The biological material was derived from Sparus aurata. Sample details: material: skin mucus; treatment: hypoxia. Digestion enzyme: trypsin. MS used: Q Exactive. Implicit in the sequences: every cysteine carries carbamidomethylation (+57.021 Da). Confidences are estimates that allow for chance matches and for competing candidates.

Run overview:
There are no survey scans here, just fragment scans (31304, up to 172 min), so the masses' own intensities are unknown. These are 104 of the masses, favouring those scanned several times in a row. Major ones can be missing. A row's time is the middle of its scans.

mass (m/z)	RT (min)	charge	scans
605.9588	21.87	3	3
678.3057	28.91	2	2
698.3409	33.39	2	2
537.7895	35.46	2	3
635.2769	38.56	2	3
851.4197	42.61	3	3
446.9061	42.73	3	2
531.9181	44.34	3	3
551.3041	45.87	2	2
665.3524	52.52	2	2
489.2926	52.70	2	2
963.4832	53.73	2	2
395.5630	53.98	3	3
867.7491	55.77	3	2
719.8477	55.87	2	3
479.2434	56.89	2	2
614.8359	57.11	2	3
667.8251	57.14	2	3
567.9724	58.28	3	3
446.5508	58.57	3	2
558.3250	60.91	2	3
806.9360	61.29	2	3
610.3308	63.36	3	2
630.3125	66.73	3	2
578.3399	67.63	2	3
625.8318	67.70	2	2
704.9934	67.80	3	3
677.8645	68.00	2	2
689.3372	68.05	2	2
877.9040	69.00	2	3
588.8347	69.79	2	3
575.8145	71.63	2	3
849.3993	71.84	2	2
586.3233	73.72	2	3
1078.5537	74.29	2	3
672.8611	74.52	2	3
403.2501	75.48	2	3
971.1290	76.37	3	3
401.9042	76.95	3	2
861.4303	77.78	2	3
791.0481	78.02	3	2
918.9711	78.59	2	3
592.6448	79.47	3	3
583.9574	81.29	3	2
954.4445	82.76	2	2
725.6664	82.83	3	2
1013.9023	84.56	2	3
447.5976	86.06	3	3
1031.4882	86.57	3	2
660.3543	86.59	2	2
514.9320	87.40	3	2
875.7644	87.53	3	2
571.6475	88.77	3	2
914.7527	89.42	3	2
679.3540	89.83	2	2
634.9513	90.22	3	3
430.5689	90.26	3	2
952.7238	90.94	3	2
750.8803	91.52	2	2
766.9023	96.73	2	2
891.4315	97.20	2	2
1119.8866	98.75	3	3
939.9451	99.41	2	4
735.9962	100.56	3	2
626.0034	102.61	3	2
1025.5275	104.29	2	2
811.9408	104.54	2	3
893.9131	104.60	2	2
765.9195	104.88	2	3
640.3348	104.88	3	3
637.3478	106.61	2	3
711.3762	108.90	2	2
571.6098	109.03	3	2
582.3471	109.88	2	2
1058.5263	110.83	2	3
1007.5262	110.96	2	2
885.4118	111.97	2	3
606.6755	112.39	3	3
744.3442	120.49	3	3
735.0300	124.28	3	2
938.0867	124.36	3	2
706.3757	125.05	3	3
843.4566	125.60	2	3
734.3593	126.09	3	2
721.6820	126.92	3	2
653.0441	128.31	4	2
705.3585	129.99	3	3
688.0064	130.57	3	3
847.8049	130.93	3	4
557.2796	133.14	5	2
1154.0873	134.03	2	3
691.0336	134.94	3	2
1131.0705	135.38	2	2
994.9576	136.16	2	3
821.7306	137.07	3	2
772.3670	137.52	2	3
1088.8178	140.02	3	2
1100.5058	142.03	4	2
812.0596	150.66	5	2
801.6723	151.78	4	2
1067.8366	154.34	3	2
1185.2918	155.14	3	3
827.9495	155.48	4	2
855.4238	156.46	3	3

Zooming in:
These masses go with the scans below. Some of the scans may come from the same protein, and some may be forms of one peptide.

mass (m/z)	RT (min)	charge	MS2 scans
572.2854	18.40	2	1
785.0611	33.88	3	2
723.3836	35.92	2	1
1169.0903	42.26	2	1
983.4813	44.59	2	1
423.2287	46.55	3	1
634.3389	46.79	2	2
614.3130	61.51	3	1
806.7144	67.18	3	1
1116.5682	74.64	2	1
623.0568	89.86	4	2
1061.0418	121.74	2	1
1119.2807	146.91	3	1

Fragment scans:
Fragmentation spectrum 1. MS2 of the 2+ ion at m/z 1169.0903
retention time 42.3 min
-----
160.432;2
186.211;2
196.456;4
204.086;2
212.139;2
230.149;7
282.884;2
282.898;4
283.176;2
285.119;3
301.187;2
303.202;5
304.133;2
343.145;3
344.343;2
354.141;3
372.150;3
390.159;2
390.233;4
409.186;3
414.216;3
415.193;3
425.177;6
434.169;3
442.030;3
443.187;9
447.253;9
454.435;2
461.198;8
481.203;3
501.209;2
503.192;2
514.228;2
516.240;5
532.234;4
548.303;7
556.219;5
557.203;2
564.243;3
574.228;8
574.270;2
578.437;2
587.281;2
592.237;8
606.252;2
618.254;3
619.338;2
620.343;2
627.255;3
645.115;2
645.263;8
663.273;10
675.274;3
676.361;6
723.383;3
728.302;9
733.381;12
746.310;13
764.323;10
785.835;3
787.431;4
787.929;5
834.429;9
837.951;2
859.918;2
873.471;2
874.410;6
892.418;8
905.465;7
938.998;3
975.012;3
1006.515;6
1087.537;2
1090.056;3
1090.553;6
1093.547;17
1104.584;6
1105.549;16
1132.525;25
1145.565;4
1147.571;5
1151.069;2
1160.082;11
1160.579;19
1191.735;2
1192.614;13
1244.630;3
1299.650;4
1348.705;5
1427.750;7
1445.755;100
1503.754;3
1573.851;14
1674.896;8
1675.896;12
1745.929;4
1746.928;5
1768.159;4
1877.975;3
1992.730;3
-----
Annotation: 303.202 = y3 +GVK, 390.233 = y4 +S, 447.253 = y5 +G, 548.303 = y6 +T, 619.338 = y7 +A, 676.361 = y8 +G, 733.381 = y9 +G, 834.429 = y10 +T, 905.465 = y11 +A, 1006.515 = y12 +T, 1093.547 = y13 +S, 1192.614 = y14 +V, 1348.705 = y16 +GV, 1445.755 = y17 +P, 723.383 = y17++, 1573.851 = y18 +K, 787.431 = y18++, 1674.896 = y19 +T, 837.951 = y19++, 1745.929 = y20 +A, 873.471 = y20++, 938.998 = y21++ +M, 1090.056 = y25++, 390.159 = b5, 461.198 = b6 +A, 592.237 = b7 +M, 663.273 = b8 +A, 764.323 = b9 +T, 892.418 = b10 +K, 1145.565 = b13 +PGV, 1244.630 = b14 +V, 1503.754 = b17 +STA, 859.918 = b20++ +TGG, 1427.750 = y17-H2O, 285.119 = b4-H2O, 372.150 = b5-H2O, 443.187 = b6-H2O, 574.228 = b7-H2O, 645.263 = b8-H2O, 746.310 = b9-H2O, 874.410 = b10-H2O, 564.243 = a7, 1160.082 = prec-H2O++, 1160.579 = prec-NH3++, 212.139 = TK-H2O internal, 230.149 = TK internal, 283.176 = KPG internal, 301.187 = ATK internal, 304.133 = MAT internal, 787.929 = y18++ isotope, 1090.553 = y25++ isotope, 1675.896 = y19 isotope, 1746.928 = y20 isotope
Candidate sequences: {"ASSGSAMATKPGVVSTATGGATGSGVK": 0.99}
Protein: Calpastatin (cast, A0A671UB68)

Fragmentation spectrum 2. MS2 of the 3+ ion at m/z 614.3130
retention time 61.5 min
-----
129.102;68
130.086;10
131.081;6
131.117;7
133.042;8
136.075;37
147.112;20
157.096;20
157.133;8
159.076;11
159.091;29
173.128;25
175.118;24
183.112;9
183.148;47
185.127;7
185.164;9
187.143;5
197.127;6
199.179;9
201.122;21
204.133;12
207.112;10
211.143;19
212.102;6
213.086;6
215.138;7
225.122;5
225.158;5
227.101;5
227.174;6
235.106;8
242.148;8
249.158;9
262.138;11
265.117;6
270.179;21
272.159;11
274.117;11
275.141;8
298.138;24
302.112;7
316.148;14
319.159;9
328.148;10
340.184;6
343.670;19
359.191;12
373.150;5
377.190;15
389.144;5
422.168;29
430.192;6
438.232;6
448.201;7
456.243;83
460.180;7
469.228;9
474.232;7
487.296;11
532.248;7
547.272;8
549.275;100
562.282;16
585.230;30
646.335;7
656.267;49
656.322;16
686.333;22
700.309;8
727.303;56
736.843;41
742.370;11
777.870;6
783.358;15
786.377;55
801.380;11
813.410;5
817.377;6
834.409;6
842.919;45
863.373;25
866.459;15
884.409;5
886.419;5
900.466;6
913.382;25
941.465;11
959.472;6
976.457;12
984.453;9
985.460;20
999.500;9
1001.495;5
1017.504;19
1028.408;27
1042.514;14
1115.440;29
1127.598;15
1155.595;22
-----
Annotation: 175.118 = y1 +R, 549.275 = y4 +PNY, 275.141 = y4++, 686.333 = y5 +H, 343.670 = y5++, 900.466 = y7 +TI, 736.843 = y12++, 786.377 = y13++ +V, 842.919 = y14++ +L, 562.282 = y14+++, 157.096 = b2 +GV, 270.179 = b3 +L, 941.465 = b9, 1042.514 = b10 +T, 1155.595 = b11 +I, 532.248 = y4-NH3, 777.870 = y13-NH3++, 834.409 = y14-NH3++, 129.102 = a2, 1127.598 = a11, 136.075 = imm. Y
Candidate sequences: {"GVLVGERDDTIHPNYR": 0.99}
Protein: Calpastatin (cast, A0A671UB68)

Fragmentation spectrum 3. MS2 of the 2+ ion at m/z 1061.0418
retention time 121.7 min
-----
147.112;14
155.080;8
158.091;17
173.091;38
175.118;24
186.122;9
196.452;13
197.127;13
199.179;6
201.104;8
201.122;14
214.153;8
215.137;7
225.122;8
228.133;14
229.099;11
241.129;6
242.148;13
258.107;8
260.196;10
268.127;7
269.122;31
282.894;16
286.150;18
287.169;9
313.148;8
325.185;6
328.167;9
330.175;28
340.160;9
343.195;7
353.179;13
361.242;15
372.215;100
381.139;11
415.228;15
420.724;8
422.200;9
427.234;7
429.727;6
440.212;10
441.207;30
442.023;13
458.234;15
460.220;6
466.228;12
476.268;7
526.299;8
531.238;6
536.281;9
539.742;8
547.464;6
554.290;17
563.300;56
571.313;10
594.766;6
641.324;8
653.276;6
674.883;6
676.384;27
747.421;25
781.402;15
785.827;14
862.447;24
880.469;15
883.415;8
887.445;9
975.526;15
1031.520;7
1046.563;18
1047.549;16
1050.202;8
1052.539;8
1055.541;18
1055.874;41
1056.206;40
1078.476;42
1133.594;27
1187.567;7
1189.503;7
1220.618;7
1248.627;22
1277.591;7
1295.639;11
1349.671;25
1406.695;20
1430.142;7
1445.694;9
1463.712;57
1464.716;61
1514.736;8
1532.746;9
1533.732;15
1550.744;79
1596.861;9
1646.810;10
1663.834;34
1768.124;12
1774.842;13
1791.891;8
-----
Annotation: 147.112 = y1 +K, 260.196 = y2 +L, 361.242 = y3 +T, 476.268 = y4 +D, 563.300 = y5 +S, 676.384 = y6 +L, 747.421 = y7 +A, 862.447 = y8 +D, 975.526 = y9 +L, 1046.563 = y10 +A, 1133.594 = y11 +S, 1248.627 = y12 +D, 1349.671 = y13 +T, 1406.695 = y14 +G, 1463.712 = y15 +G, 1550.744 = y16 +S, 1663.834 = y17 +L, 1791.891 = y18 +Q, 173.091 = b2 +TA, 330.175 = b3 +R(cit), 458.234 = b4 +Q, 571.313 = b5 +L, 1532.746 = y16-H2O, 1533.732 = y16-NH3, 1646.810 = y17-NH3, 887.445 = y18-H2O++, 155.080 = b2-H2O, 313.148 = b3-NH3, 441.207 = b4-NH3, 554.290 = b5-NH3, 641.324 = b6-NH3, 197.127 = TL-H2O internal, 201.122 = LS internal, 214.153 = QL-CO internal, 215.137 = TL internal, 242.148 = QL internal, 286.150 = R(cit)Q internal, 1464.716 = y15 isotope
Candidate sequences: {"TAR(cit)QLSGGTDSALDALSDTLK": 0.90}
Protein: Calpastatin (cast, A0A671UB68)

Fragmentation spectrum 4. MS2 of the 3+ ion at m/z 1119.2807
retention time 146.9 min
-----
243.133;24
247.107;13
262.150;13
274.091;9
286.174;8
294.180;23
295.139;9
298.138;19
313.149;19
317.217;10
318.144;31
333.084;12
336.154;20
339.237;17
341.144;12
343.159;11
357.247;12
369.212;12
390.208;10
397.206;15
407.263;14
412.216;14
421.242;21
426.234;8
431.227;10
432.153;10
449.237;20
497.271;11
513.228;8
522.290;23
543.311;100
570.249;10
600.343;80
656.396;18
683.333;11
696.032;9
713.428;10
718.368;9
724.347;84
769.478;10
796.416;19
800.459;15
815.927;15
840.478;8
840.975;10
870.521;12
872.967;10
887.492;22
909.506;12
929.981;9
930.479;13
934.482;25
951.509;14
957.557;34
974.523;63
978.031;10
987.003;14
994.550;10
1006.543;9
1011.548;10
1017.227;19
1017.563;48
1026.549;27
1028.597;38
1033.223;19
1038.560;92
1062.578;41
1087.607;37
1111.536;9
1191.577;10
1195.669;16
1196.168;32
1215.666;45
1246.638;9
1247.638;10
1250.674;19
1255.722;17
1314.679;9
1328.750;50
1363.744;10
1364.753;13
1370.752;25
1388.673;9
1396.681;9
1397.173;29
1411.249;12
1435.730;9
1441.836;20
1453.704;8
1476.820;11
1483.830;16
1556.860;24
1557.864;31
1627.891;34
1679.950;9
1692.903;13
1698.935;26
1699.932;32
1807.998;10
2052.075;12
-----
Annotation: 317.217 = y3 +AVK, 543.311 = y5 +PE, 656.396 = y6 +L, 769.478 = y7 +L, 870.521 = y8 +T, 957.557 = y9 +S, 1028.597 = y10 +A, 1255.722 = y12 +NL, 1370.752 = y13 +D, 1483.830 = y14 +L, 1679.950 = y16 +PV, 840.478 = y16++, 1807.998 = y18 +AG, 978.031 = y19++ +M(ox), 1026.549 = y20++ +P, 1195.669 = y23++ +PLK, 1038.560 = y30+++, 243.133 = b2 +LE, 994.550 = y20-CH4SO++, 294.180 = PPV internal, 298.138 = PEA internal, 339.237 = PLK internal, 343.159 = LDN internal, 397.206 = PEAV internal, 407.263 = PPVL internal, 522.290 = PPVLD internal, 840.975 = y16++ isotope, 1196.168 = y23++ isotope
Candidate sequences: {"LEPPVLDSDPLKPM(ox)AGPVLDNLASTLLPEAVK": 0.90}
Protein: Calpastatin (cast, A0A671UB68)

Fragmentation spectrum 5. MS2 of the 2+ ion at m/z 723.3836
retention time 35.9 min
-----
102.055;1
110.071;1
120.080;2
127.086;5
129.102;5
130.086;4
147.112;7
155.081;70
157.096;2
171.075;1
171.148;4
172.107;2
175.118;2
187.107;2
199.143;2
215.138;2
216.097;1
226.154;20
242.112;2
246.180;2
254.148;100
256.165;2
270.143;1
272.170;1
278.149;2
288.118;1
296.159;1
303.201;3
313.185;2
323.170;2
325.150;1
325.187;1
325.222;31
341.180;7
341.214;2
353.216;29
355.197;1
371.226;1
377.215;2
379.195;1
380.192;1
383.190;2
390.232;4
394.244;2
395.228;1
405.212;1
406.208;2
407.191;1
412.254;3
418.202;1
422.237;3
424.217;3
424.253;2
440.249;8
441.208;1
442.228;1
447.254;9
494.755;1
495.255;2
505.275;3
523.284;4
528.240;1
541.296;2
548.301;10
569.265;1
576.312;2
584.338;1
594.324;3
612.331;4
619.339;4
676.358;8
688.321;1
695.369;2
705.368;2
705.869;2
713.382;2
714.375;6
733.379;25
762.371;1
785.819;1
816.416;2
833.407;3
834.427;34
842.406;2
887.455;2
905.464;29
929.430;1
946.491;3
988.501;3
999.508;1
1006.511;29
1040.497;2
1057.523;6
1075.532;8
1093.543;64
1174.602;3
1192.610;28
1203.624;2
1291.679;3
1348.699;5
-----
Against scan 1, this peptide measures about 891.41 Da lighter. The peaks in common include that scan's y8, y9, y10, y11, y12, y13, y14 and y16. Moved by the same mass: scan 1's b13 to 254.148 (b3 here), b14 to 353.216 (b4 here), b17 to 612.331 (b7 here).
Annotation: 147.112 = y1 +K, 246.180 = y2 +V, 303.201 = y3 +G, 390.232 = y4 +S, 447.254 = y5 +G, 548.301 = y6 +T, 619.339 = y7 +A, 676.358 = y8 +G, 733.379 = y9 +G, 834.427 = y10 +T, 905.464 = y11 +A, 1006.511 = y12 +T, 1093.543 = y13 +S, 1192.610 = y14 +V, 1291.679 = y15 +V, 1348.699 = y16 +G, 155.081 = b2 +PG, 254.148 = b3 +V, 353.216 = b4 +V, 440.249 = b5 +S, 541.296 = b6 +T, 612.331 = b7 +A, 713.382 = b8 +T, 999.508 = b12, 129.102 = y1-H2O, 130.086 = y1-NH3, 816.416 = y10-H2O, 887.455 = y11-H2O, 988.501 = y12-H2O, 494.755 = y12-H2O++, 1075.532 = y13-H2O, 1174.602 = y14-H2O, 422.237 = b5-H2O, 523.284 = b6-H2O, 594.324 = b7-H2O, 695.369 = b8-H2O, 127.086 = a2, 226.154 = a3, 325.222 = a4, 412.254 = a5, 584.338 = a7, 714.375 = prec-H2O++, 157.096 = GV internal, 171.148 = VV-CO internal, 187.107 = VS internal, 199.143 = VV internal, 216.097 = TGG internal, 256.165 = GVV internal, 495.255 = y12-H2O++ isotope
Candidate sequences: {"PGVVSTATGGATGSGVK": 0.99}
Protein: Calpastatin (cast, A0A671UB68)

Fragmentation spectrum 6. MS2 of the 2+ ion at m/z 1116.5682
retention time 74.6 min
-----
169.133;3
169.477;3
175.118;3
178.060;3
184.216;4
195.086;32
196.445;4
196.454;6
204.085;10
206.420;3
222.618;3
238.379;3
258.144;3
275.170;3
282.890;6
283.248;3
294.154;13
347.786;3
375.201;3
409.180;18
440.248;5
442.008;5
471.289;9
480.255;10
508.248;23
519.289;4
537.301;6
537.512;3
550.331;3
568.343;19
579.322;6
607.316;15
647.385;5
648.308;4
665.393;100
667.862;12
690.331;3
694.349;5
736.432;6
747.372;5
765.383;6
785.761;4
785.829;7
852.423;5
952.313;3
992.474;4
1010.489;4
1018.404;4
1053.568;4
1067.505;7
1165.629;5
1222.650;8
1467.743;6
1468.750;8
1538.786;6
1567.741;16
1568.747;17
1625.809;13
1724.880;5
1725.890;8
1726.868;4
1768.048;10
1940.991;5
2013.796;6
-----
Annotation: 275.170 = y2 +QK, 471.289 = y4 +PV, 568.343 = y5 +P, 665.393 = y6 +P, 736.432 = y7 +A, 1165.629 = y11, 1222.650 = y12 +G, 1467.743 = y15 +SSA, 1538.786 = y16 +A, 1625.809 = y17 +S, 1724.880 = y18 +V, 195.086 = b2 +GH, 294.154 = b3 +V, 409.180 = b4 +D, 508.248 = b5 +V, 607.316 = b6 +V, 694.349 = b7 +S, 765.383 = b8 +A, 852.423 = b9 +S, 1010.489 = b11 +SA, 1067.505 = b12 +G, 1567.741 = b17, 258.144 = y2-NH3, 747.372 = b8-H2O, 992.474 = b11-H2O, 480.255 = a5, 579.322 = a6, 519.289 = PPPVQ internal, 1468.750 = y15 isotope, 1568.747 = b17 isotope, 1725.890 = y18 isotope
Candidate sequences: {"GHVDVVSASSAGPANFAPPPVQK": 0.90}
Protein: Calpastatin (cast, A0A671UB68)

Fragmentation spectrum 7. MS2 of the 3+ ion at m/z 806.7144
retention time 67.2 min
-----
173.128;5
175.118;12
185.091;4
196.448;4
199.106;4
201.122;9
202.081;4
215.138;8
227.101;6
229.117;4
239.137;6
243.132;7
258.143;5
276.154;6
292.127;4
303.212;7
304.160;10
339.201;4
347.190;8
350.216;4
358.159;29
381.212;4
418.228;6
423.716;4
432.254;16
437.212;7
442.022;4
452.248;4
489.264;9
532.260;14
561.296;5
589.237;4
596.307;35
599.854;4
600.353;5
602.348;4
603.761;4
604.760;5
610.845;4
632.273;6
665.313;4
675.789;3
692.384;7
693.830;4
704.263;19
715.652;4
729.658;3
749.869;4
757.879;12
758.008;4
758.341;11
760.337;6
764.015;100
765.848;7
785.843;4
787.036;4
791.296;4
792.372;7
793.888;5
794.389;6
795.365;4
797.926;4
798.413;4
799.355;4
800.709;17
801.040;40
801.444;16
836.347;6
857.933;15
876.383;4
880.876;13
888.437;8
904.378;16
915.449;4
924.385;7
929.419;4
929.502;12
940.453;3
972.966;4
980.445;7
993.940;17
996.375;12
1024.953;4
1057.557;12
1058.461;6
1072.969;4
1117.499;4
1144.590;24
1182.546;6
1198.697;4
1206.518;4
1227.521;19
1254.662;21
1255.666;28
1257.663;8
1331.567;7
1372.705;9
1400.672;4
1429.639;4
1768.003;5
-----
Annotation: 303.212 = y2 +RK, 432.254 = y3 +E, 561.296 = y4 +E, 888.437 = y7 +PTE, 596.307 = y9++ +FR, 757.879 = y12++ +PPE, 857.933 = y14++ +SL, 915.449 = y15++ +D, 972.966 = y16++ +D, 589.237 = b5, 704.263 = b6 +D, 791.296 = b7 +S, 904.378 = b8 +L, 1227.521 = b11 +PPE, 765.848 = b13++ +FR, 929.419 = b16++ +PTE, 993.940 = b17++ +E, 1058.461 = b18++ +E, 1400.672 = y11-NH3, 876.383 = a8, 800.709 = prec-H2O+++, 801.040 = prec-NH3+++
Candidate sequences: {"MGERDDSLPPEFRPTEEERK": 0.99}
Protein: Calpastatin (cast, A0A671UB68)

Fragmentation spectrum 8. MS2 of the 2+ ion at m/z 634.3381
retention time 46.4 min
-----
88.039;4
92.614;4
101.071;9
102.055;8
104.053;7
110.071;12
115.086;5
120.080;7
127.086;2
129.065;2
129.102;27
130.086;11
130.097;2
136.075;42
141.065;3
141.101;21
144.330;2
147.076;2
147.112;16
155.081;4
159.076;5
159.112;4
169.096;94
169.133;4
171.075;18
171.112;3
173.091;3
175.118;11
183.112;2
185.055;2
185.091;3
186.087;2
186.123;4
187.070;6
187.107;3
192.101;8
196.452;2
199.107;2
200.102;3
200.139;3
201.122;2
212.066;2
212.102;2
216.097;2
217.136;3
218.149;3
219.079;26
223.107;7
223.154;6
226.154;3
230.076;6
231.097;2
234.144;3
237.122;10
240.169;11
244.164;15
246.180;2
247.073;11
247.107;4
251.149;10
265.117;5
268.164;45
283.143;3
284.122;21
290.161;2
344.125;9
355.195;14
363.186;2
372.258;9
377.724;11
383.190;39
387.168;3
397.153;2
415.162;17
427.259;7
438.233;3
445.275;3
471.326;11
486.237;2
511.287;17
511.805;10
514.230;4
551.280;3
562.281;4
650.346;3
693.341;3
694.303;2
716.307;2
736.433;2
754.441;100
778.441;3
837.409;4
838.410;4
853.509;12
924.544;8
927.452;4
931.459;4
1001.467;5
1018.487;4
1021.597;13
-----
Annotation: 147.112 = y1 +K, 244.164 = y2 +P, 372.258 = y3 +K, 471.326 = y4 +V, 754.441 = y7 +PAD, 377.724 = y7++, 853.509 = y8 +V, 427.259 = y8++, 924.544 = y9 +A, 1021.597 = y10 +P, 247.073 = b2 +DM, 344.125 = b3 +P, 415.162 = b4 +A, 514.230 = b5 +V, 129.102 = y1-H2O, 130.086 = y1-NH3, 226.154 = y2-H2O, 736.433 = y7-H2O, 397.153 = b4-H2O, 88.039 = a1, 219.079 = a2, 387.168 = a4, 486.237 = a5, 268.164 = PAV internal, 284.122 = PAD internal, 383.190 = VPAD internal, 511.287 = PADVK internal, 551.280 = PAVPAD internal, 104.053 = imm. M
Candidate sequences: {"DMPAVPADVKPK": 0.99}
Protein: Calpastatin (cast, A0A671UB68)

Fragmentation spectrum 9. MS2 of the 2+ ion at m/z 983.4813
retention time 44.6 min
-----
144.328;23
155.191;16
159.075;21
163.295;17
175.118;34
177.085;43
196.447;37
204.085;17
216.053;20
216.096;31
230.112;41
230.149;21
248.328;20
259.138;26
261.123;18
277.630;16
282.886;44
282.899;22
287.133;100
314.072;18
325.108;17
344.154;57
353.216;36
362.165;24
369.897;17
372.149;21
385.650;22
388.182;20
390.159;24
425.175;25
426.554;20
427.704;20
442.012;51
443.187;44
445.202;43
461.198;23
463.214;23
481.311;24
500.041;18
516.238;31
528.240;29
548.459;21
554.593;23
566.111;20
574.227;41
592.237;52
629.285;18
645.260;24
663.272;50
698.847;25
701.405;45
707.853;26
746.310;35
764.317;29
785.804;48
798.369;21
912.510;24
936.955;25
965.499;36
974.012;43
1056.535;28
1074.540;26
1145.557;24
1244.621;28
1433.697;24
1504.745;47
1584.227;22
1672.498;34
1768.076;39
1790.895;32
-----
Against scan 1, the neutral mass is about 371.22 Da lighter. Recurring here: scan 1's b5, b6, b7, b8, b9, b13 and b14. Moved by the same mass: scan 1's y6 to 177.085 (y2 here), y9 to 362.165 (y5 here), y10 to 463.214 (y6 here), y17 to 1074.540 (y13 here).
Annotation: 177.085 = y2 +TG, 362.165 = y5 +GGA, 463.214 = y6 +T, 1074.540 = y13, 159.075 = b2 +AS, 390.159 = b5 +SGS, 461.198 = b6 +A, 592.237 = b7 +M, 663.272 = b8 +A, 764.317 = b9 +T, 1145.557 = b13, 1244.621 = b14 +V, 230.112 = y3-H2O, 287.133 = y4-H2O, 344.154 = y5-H2O, 445.202 = y6-H2O, 516.238 = y7-H2O, 1056.535 = y13-H2O, 372.149 = b5-H2O, 443.187 = b6-H2O, 574.227 = b7-H2O, 645.260 = b8-H2O, 746.310 = b9-H2O, 707.853 = b16-H2O++, 936.955 = b22-H2O++, 216.096 = GSA internal, 230.149 = TK internal, 353.216 = PGVV internal
Candidate sequences: {"ASSGSAMATKPGVVSTATGGATG": 0.99}
Protein: Calpastatin (cast, A0A671UB68)

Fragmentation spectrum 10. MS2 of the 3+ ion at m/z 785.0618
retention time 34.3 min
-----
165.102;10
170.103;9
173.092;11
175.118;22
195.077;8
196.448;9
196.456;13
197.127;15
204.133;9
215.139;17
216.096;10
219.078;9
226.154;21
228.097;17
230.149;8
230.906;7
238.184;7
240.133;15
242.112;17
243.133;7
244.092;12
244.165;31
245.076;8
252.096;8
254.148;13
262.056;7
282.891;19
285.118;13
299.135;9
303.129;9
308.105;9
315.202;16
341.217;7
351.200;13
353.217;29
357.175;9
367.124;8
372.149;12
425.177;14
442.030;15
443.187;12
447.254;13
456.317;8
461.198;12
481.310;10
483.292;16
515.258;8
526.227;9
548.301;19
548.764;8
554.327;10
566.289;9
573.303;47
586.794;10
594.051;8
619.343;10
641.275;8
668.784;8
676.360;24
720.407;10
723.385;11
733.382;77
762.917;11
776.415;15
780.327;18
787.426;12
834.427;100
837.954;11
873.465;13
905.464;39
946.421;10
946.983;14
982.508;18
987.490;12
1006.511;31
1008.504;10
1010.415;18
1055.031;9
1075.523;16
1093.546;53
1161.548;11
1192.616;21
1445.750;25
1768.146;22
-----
Against scan 1, this peptide measures about 16.00 Da heavier. Recurring here: that scan's y12, y13, y14, y17, y17++, y18++, y19++ and y20++. Moved by the same mass, divided by the ion's charge: that scan's b9 to 780.327, b13 to 1161.548, y21++ to 946.983.
Annotation: 447.254 = y5, 548.301 = y6 +T, 619.343 = y7 +A, 676.360 = y8 +G, 733.382 = y9 +G, 834.427 = y10 +T, 905.464 = y11 +A, 1006.511 = y12 +T, 1093.546 = y13 +S, 1192.616 = y14 +V, 1445.750 = y17 +PGV, 723.385 = y17++, 787.426 = y18++ +K, 837.954 = y19++ +T, 873.465 = y20++ +A, 946.983 = y21++ +M(ox), 982.508 = y22++ +A, 303.129 = b4, 461.198 = b6 +SA, 780.327 = b9 +M(ox)AT, 1161.548 = b13, 1075.523 = y13-H2O, 228.097 = b3-H2O, 285.118 = b4-H2O, 372.149 = b5-H2O, 443.187 = b6-H2O, 173.092 = AT internal, 216.096 = GSA internal, 219.078 = AM(ox) internal, 226.154 = KP internal, 230.149 = TK internal, 254.148 = PGV internal, 353.217 = PGVV internal
Candidate sequences: {"ASSGSAM(ox)ATKPGVVSTATGGATGSGVK": 0.99}
Protein: Calpastatin (cast, A0A671UB68)

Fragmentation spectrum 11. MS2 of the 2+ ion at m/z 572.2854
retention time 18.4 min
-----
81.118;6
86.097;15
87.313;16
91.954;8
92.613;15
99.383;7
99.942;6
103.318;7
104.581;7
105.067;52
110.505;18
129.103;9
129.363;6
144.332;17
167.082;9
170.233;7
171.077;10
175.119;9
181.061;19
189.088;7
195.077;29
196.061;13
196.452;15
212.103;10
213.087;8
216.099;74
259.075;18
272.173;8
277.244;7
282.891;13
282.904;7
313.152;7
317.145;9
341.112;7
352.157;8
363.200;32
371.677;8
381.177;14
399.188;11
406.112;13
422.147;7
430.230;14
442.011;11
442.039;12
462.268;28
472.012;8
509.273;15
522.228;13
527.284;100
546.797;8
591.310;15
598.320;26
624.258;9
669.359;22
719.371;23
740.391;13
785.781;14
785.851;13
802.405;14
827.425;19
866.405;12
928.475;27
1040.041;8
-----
Annotation: 430.230 = y4, 527.284 = y5 +P, 598.320 = y6 +A, 669.359 = y7 +A, 740.391 = y8 +A, 827.425 = y9 +S, 928.475 = y10 +T, 216.099 = b2 +SQ, 317.145 = b3 +T, 129.103 = y1-H2O, 509.273 = y5-H2O, 381.177 = PPAD internal
Candidate sequences: {"SQTSAAAPPADK": 0.99}
Protein: Calpastatin (cast, A0A671UB68)

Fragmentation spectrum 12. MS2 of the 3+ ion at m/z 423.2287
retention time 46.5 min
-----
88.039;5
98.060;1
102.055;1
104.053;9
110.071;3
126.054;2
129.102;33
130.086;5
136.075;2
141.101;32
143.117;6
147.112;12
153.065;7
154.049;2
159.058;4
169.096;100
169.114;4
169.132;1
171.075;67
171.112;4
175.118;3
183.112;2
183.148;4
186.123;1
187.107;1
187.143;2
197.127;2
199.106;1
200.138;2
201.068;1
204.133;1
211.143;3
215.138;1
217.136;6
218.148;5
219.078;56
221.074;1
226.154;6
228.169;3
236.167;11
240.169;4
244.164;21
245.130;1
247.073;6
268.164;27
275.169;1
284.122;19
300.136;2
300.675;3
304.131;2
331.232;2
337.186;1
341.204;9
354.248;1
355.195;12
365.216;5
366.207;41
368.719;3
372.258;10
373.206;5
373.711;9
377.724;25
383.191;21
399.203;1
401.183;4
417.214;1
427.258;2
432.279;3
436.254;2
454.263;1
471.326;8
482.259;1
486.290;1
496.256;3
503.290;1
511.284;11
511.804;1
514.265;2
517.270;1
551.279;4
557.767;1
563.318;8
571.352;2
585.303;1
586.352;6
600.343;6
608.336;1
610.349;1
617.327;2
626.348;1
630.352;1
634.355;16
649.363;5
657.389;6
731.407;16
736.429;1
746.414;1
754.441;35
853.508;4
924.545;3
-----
The same neutral mass as scan 8, at another charge and at about the same time. The peaks in common include scan 8's y2, y3, y4, y7, y7++, y8, y8++ and y9.
Annotation: 147.112 = y1 +K, 244.164 = y2 +P, 372.258 = y3 +K, 471.326 = y4 +V, 236.167 = y4++, 586.352 = y5 +D, 657.389 = y6 +A, 754.441 = y7 +P, 377.724 = y7++, 853.508 = y8 +V, 427.258 = y8++, 924.545 = y9 +A, 341.204 = y10+++ +P, 247.073 = b2 +DM, 129.102 = y1-H2O, 130.086 = y1-NH3, 226.154 = y2-H2O, 354.248 = y3-H2O, 736.429 = y7-H2O, 368.719 = y7-H2O++, 454.263 = y9-NH3++, 88.039 = a1, 219.078 = a2, 268.164 = PAV internal, 284.122 = PAD internal, 300.136 = MPA internal, 365.216 = PAVP internal, 383.191 = VPAD internal, 399.203 = MPAV internal, 436.254 = PAVPA internal, 511.284 = PADVK internal, 551.279 = PAVPAD internal, 608.336 = PADVKP internal, 104.053 = imm. M
Candidate sequences: {"DMPAVPADVKPK": 0.99}
Protein: Calpastatin (cast, A0A671UB68)

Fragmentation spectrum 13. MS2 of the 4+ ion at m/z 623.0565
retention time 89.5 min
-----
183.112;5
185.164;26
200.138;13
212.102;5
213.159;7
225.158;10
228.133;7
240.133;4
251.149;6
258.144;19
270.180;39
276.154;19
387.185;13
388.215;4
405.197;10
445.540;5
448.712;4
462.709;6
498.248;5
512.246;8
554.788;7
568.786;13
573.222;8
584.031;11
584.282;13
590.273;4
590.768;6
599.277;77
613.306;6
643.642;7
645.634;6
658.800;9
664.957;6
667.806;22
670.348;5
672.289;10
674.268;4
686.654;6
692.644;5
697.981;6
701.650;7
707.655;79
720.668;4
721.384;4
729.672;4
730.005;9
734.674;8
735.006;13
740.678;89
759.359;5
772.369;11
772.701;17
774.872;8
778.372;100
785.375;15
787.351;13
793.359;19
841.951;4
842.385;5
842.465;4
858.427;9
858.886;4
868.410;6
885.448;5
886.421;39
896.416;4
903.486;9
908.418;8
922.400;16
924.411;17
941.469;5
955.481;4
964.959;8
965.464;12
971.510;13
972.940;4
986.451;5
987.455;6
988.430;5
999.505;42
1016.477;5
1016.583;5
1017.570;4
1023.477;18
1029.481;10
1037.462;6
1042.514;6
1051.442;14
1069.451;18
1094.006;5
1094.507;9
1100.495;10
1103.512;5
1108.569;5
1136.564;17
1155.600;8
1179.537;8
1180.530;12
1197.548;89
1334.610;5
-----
Against scan 2, the neutral mass is about 648.28 Da heavier. Shared peaks include scan 2's b3, b9, b10 and b11. Shifted by that mass, divided by the ion's charge: scan 2's y4 to 1197.548 (y9 here), y4++ to 599.277 (y9++ here), y5 to 1334.610 (y10 here), y5++ to 667.806 (y10++ here), y14+++ to 778.372 (y19+++ here).
Annotation: 276.154 = y2 +EK, 405.197 = y3 +E, 986.451 = y7, 1100.495 = y8 +N, 1197.548 = y9 +P, 599.277 = y9++, 1334.610 = y10 +H, 667.806 = y10++, 445.540 = y10+++, 774.872 = y12++ +TI, 645.634 = y15+++ +RDD, 707.655 = y17+++ +GE, 740.678 = y18+++ +V, 778.372 = y19+++ +L, 584.031 = y19++++, 270.180 = b3 +GVL, 941.469 = b9, 1042.514 = b10 +T, 1155.600 = b11 +I, 258.144 = y2-H2O, 387.185 = y3-H2O, 1179.537 = y9-H2O, 1180.530 = y9-NH3, 590.273 = y9-H2O++, 590.768 = y9-NH3++, 658.800 = y10-H2O++, 185.164 = VL-CO internal, 212.102 = PN internal, 213.159 = VL internal, 251.149 = IH internal, 793.359 = PNYRFD internal, 584.282 = y19++++ isotope, 987.455 = y7 isotope
Candidate sequences: {"GVLVGERDDTIHPNYRFDEEK": 0.99}
Protein: Calpastatin (cast, A0A671UB68)

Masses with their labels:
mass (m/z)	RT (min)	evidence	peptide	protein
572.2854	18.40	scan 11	SQTSAAAPPADK	cast
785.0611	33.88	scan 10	ASSGSAM(ox)ATKPGVVSTATGGATGSGVK	cast
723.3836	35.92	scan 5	PGVVSTATGGATGSGVK	cast
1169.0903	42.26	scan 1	ASSGSAMATKPGVVSTATGGATGSGVK	cast
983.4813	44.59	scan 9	ASSGSAMATKPGVVSTATGGATG	cast
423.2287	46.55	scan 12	DMPAVPADVKPK	cast
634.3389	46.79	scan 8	DMPAVPADVKPK	cast
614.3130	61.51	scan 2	GVLVGERDDTIHPNYR	cast
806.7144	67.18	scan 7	MGERDDSLPPEFRPTEEERK	cast
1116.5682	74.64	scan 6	GHVDVVSASSAGPANFAPPPVQK	cast
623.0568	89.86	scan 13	GVLVGERDDTIHPNYRFDEEK	cast
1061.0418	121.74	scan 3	TAR(cit)QLSGGTDSALDALSDTLK	cast
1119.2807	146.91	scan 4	LEPPVLDSDPLKPM(ox)AGPVLDNLASTLLPEAVK	cast

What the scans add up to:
- Scans 1, 2, 3, 4, 5, 6, 7, 8, 9, 10, 11, 12 and 13: 11 peptides of Calpastatin (cast, A0A671UB68). These scans cover residues 67-93, 256-267, 302-336, 402-422, 846-866, 896-915 and 965-996 of its 1045 residues.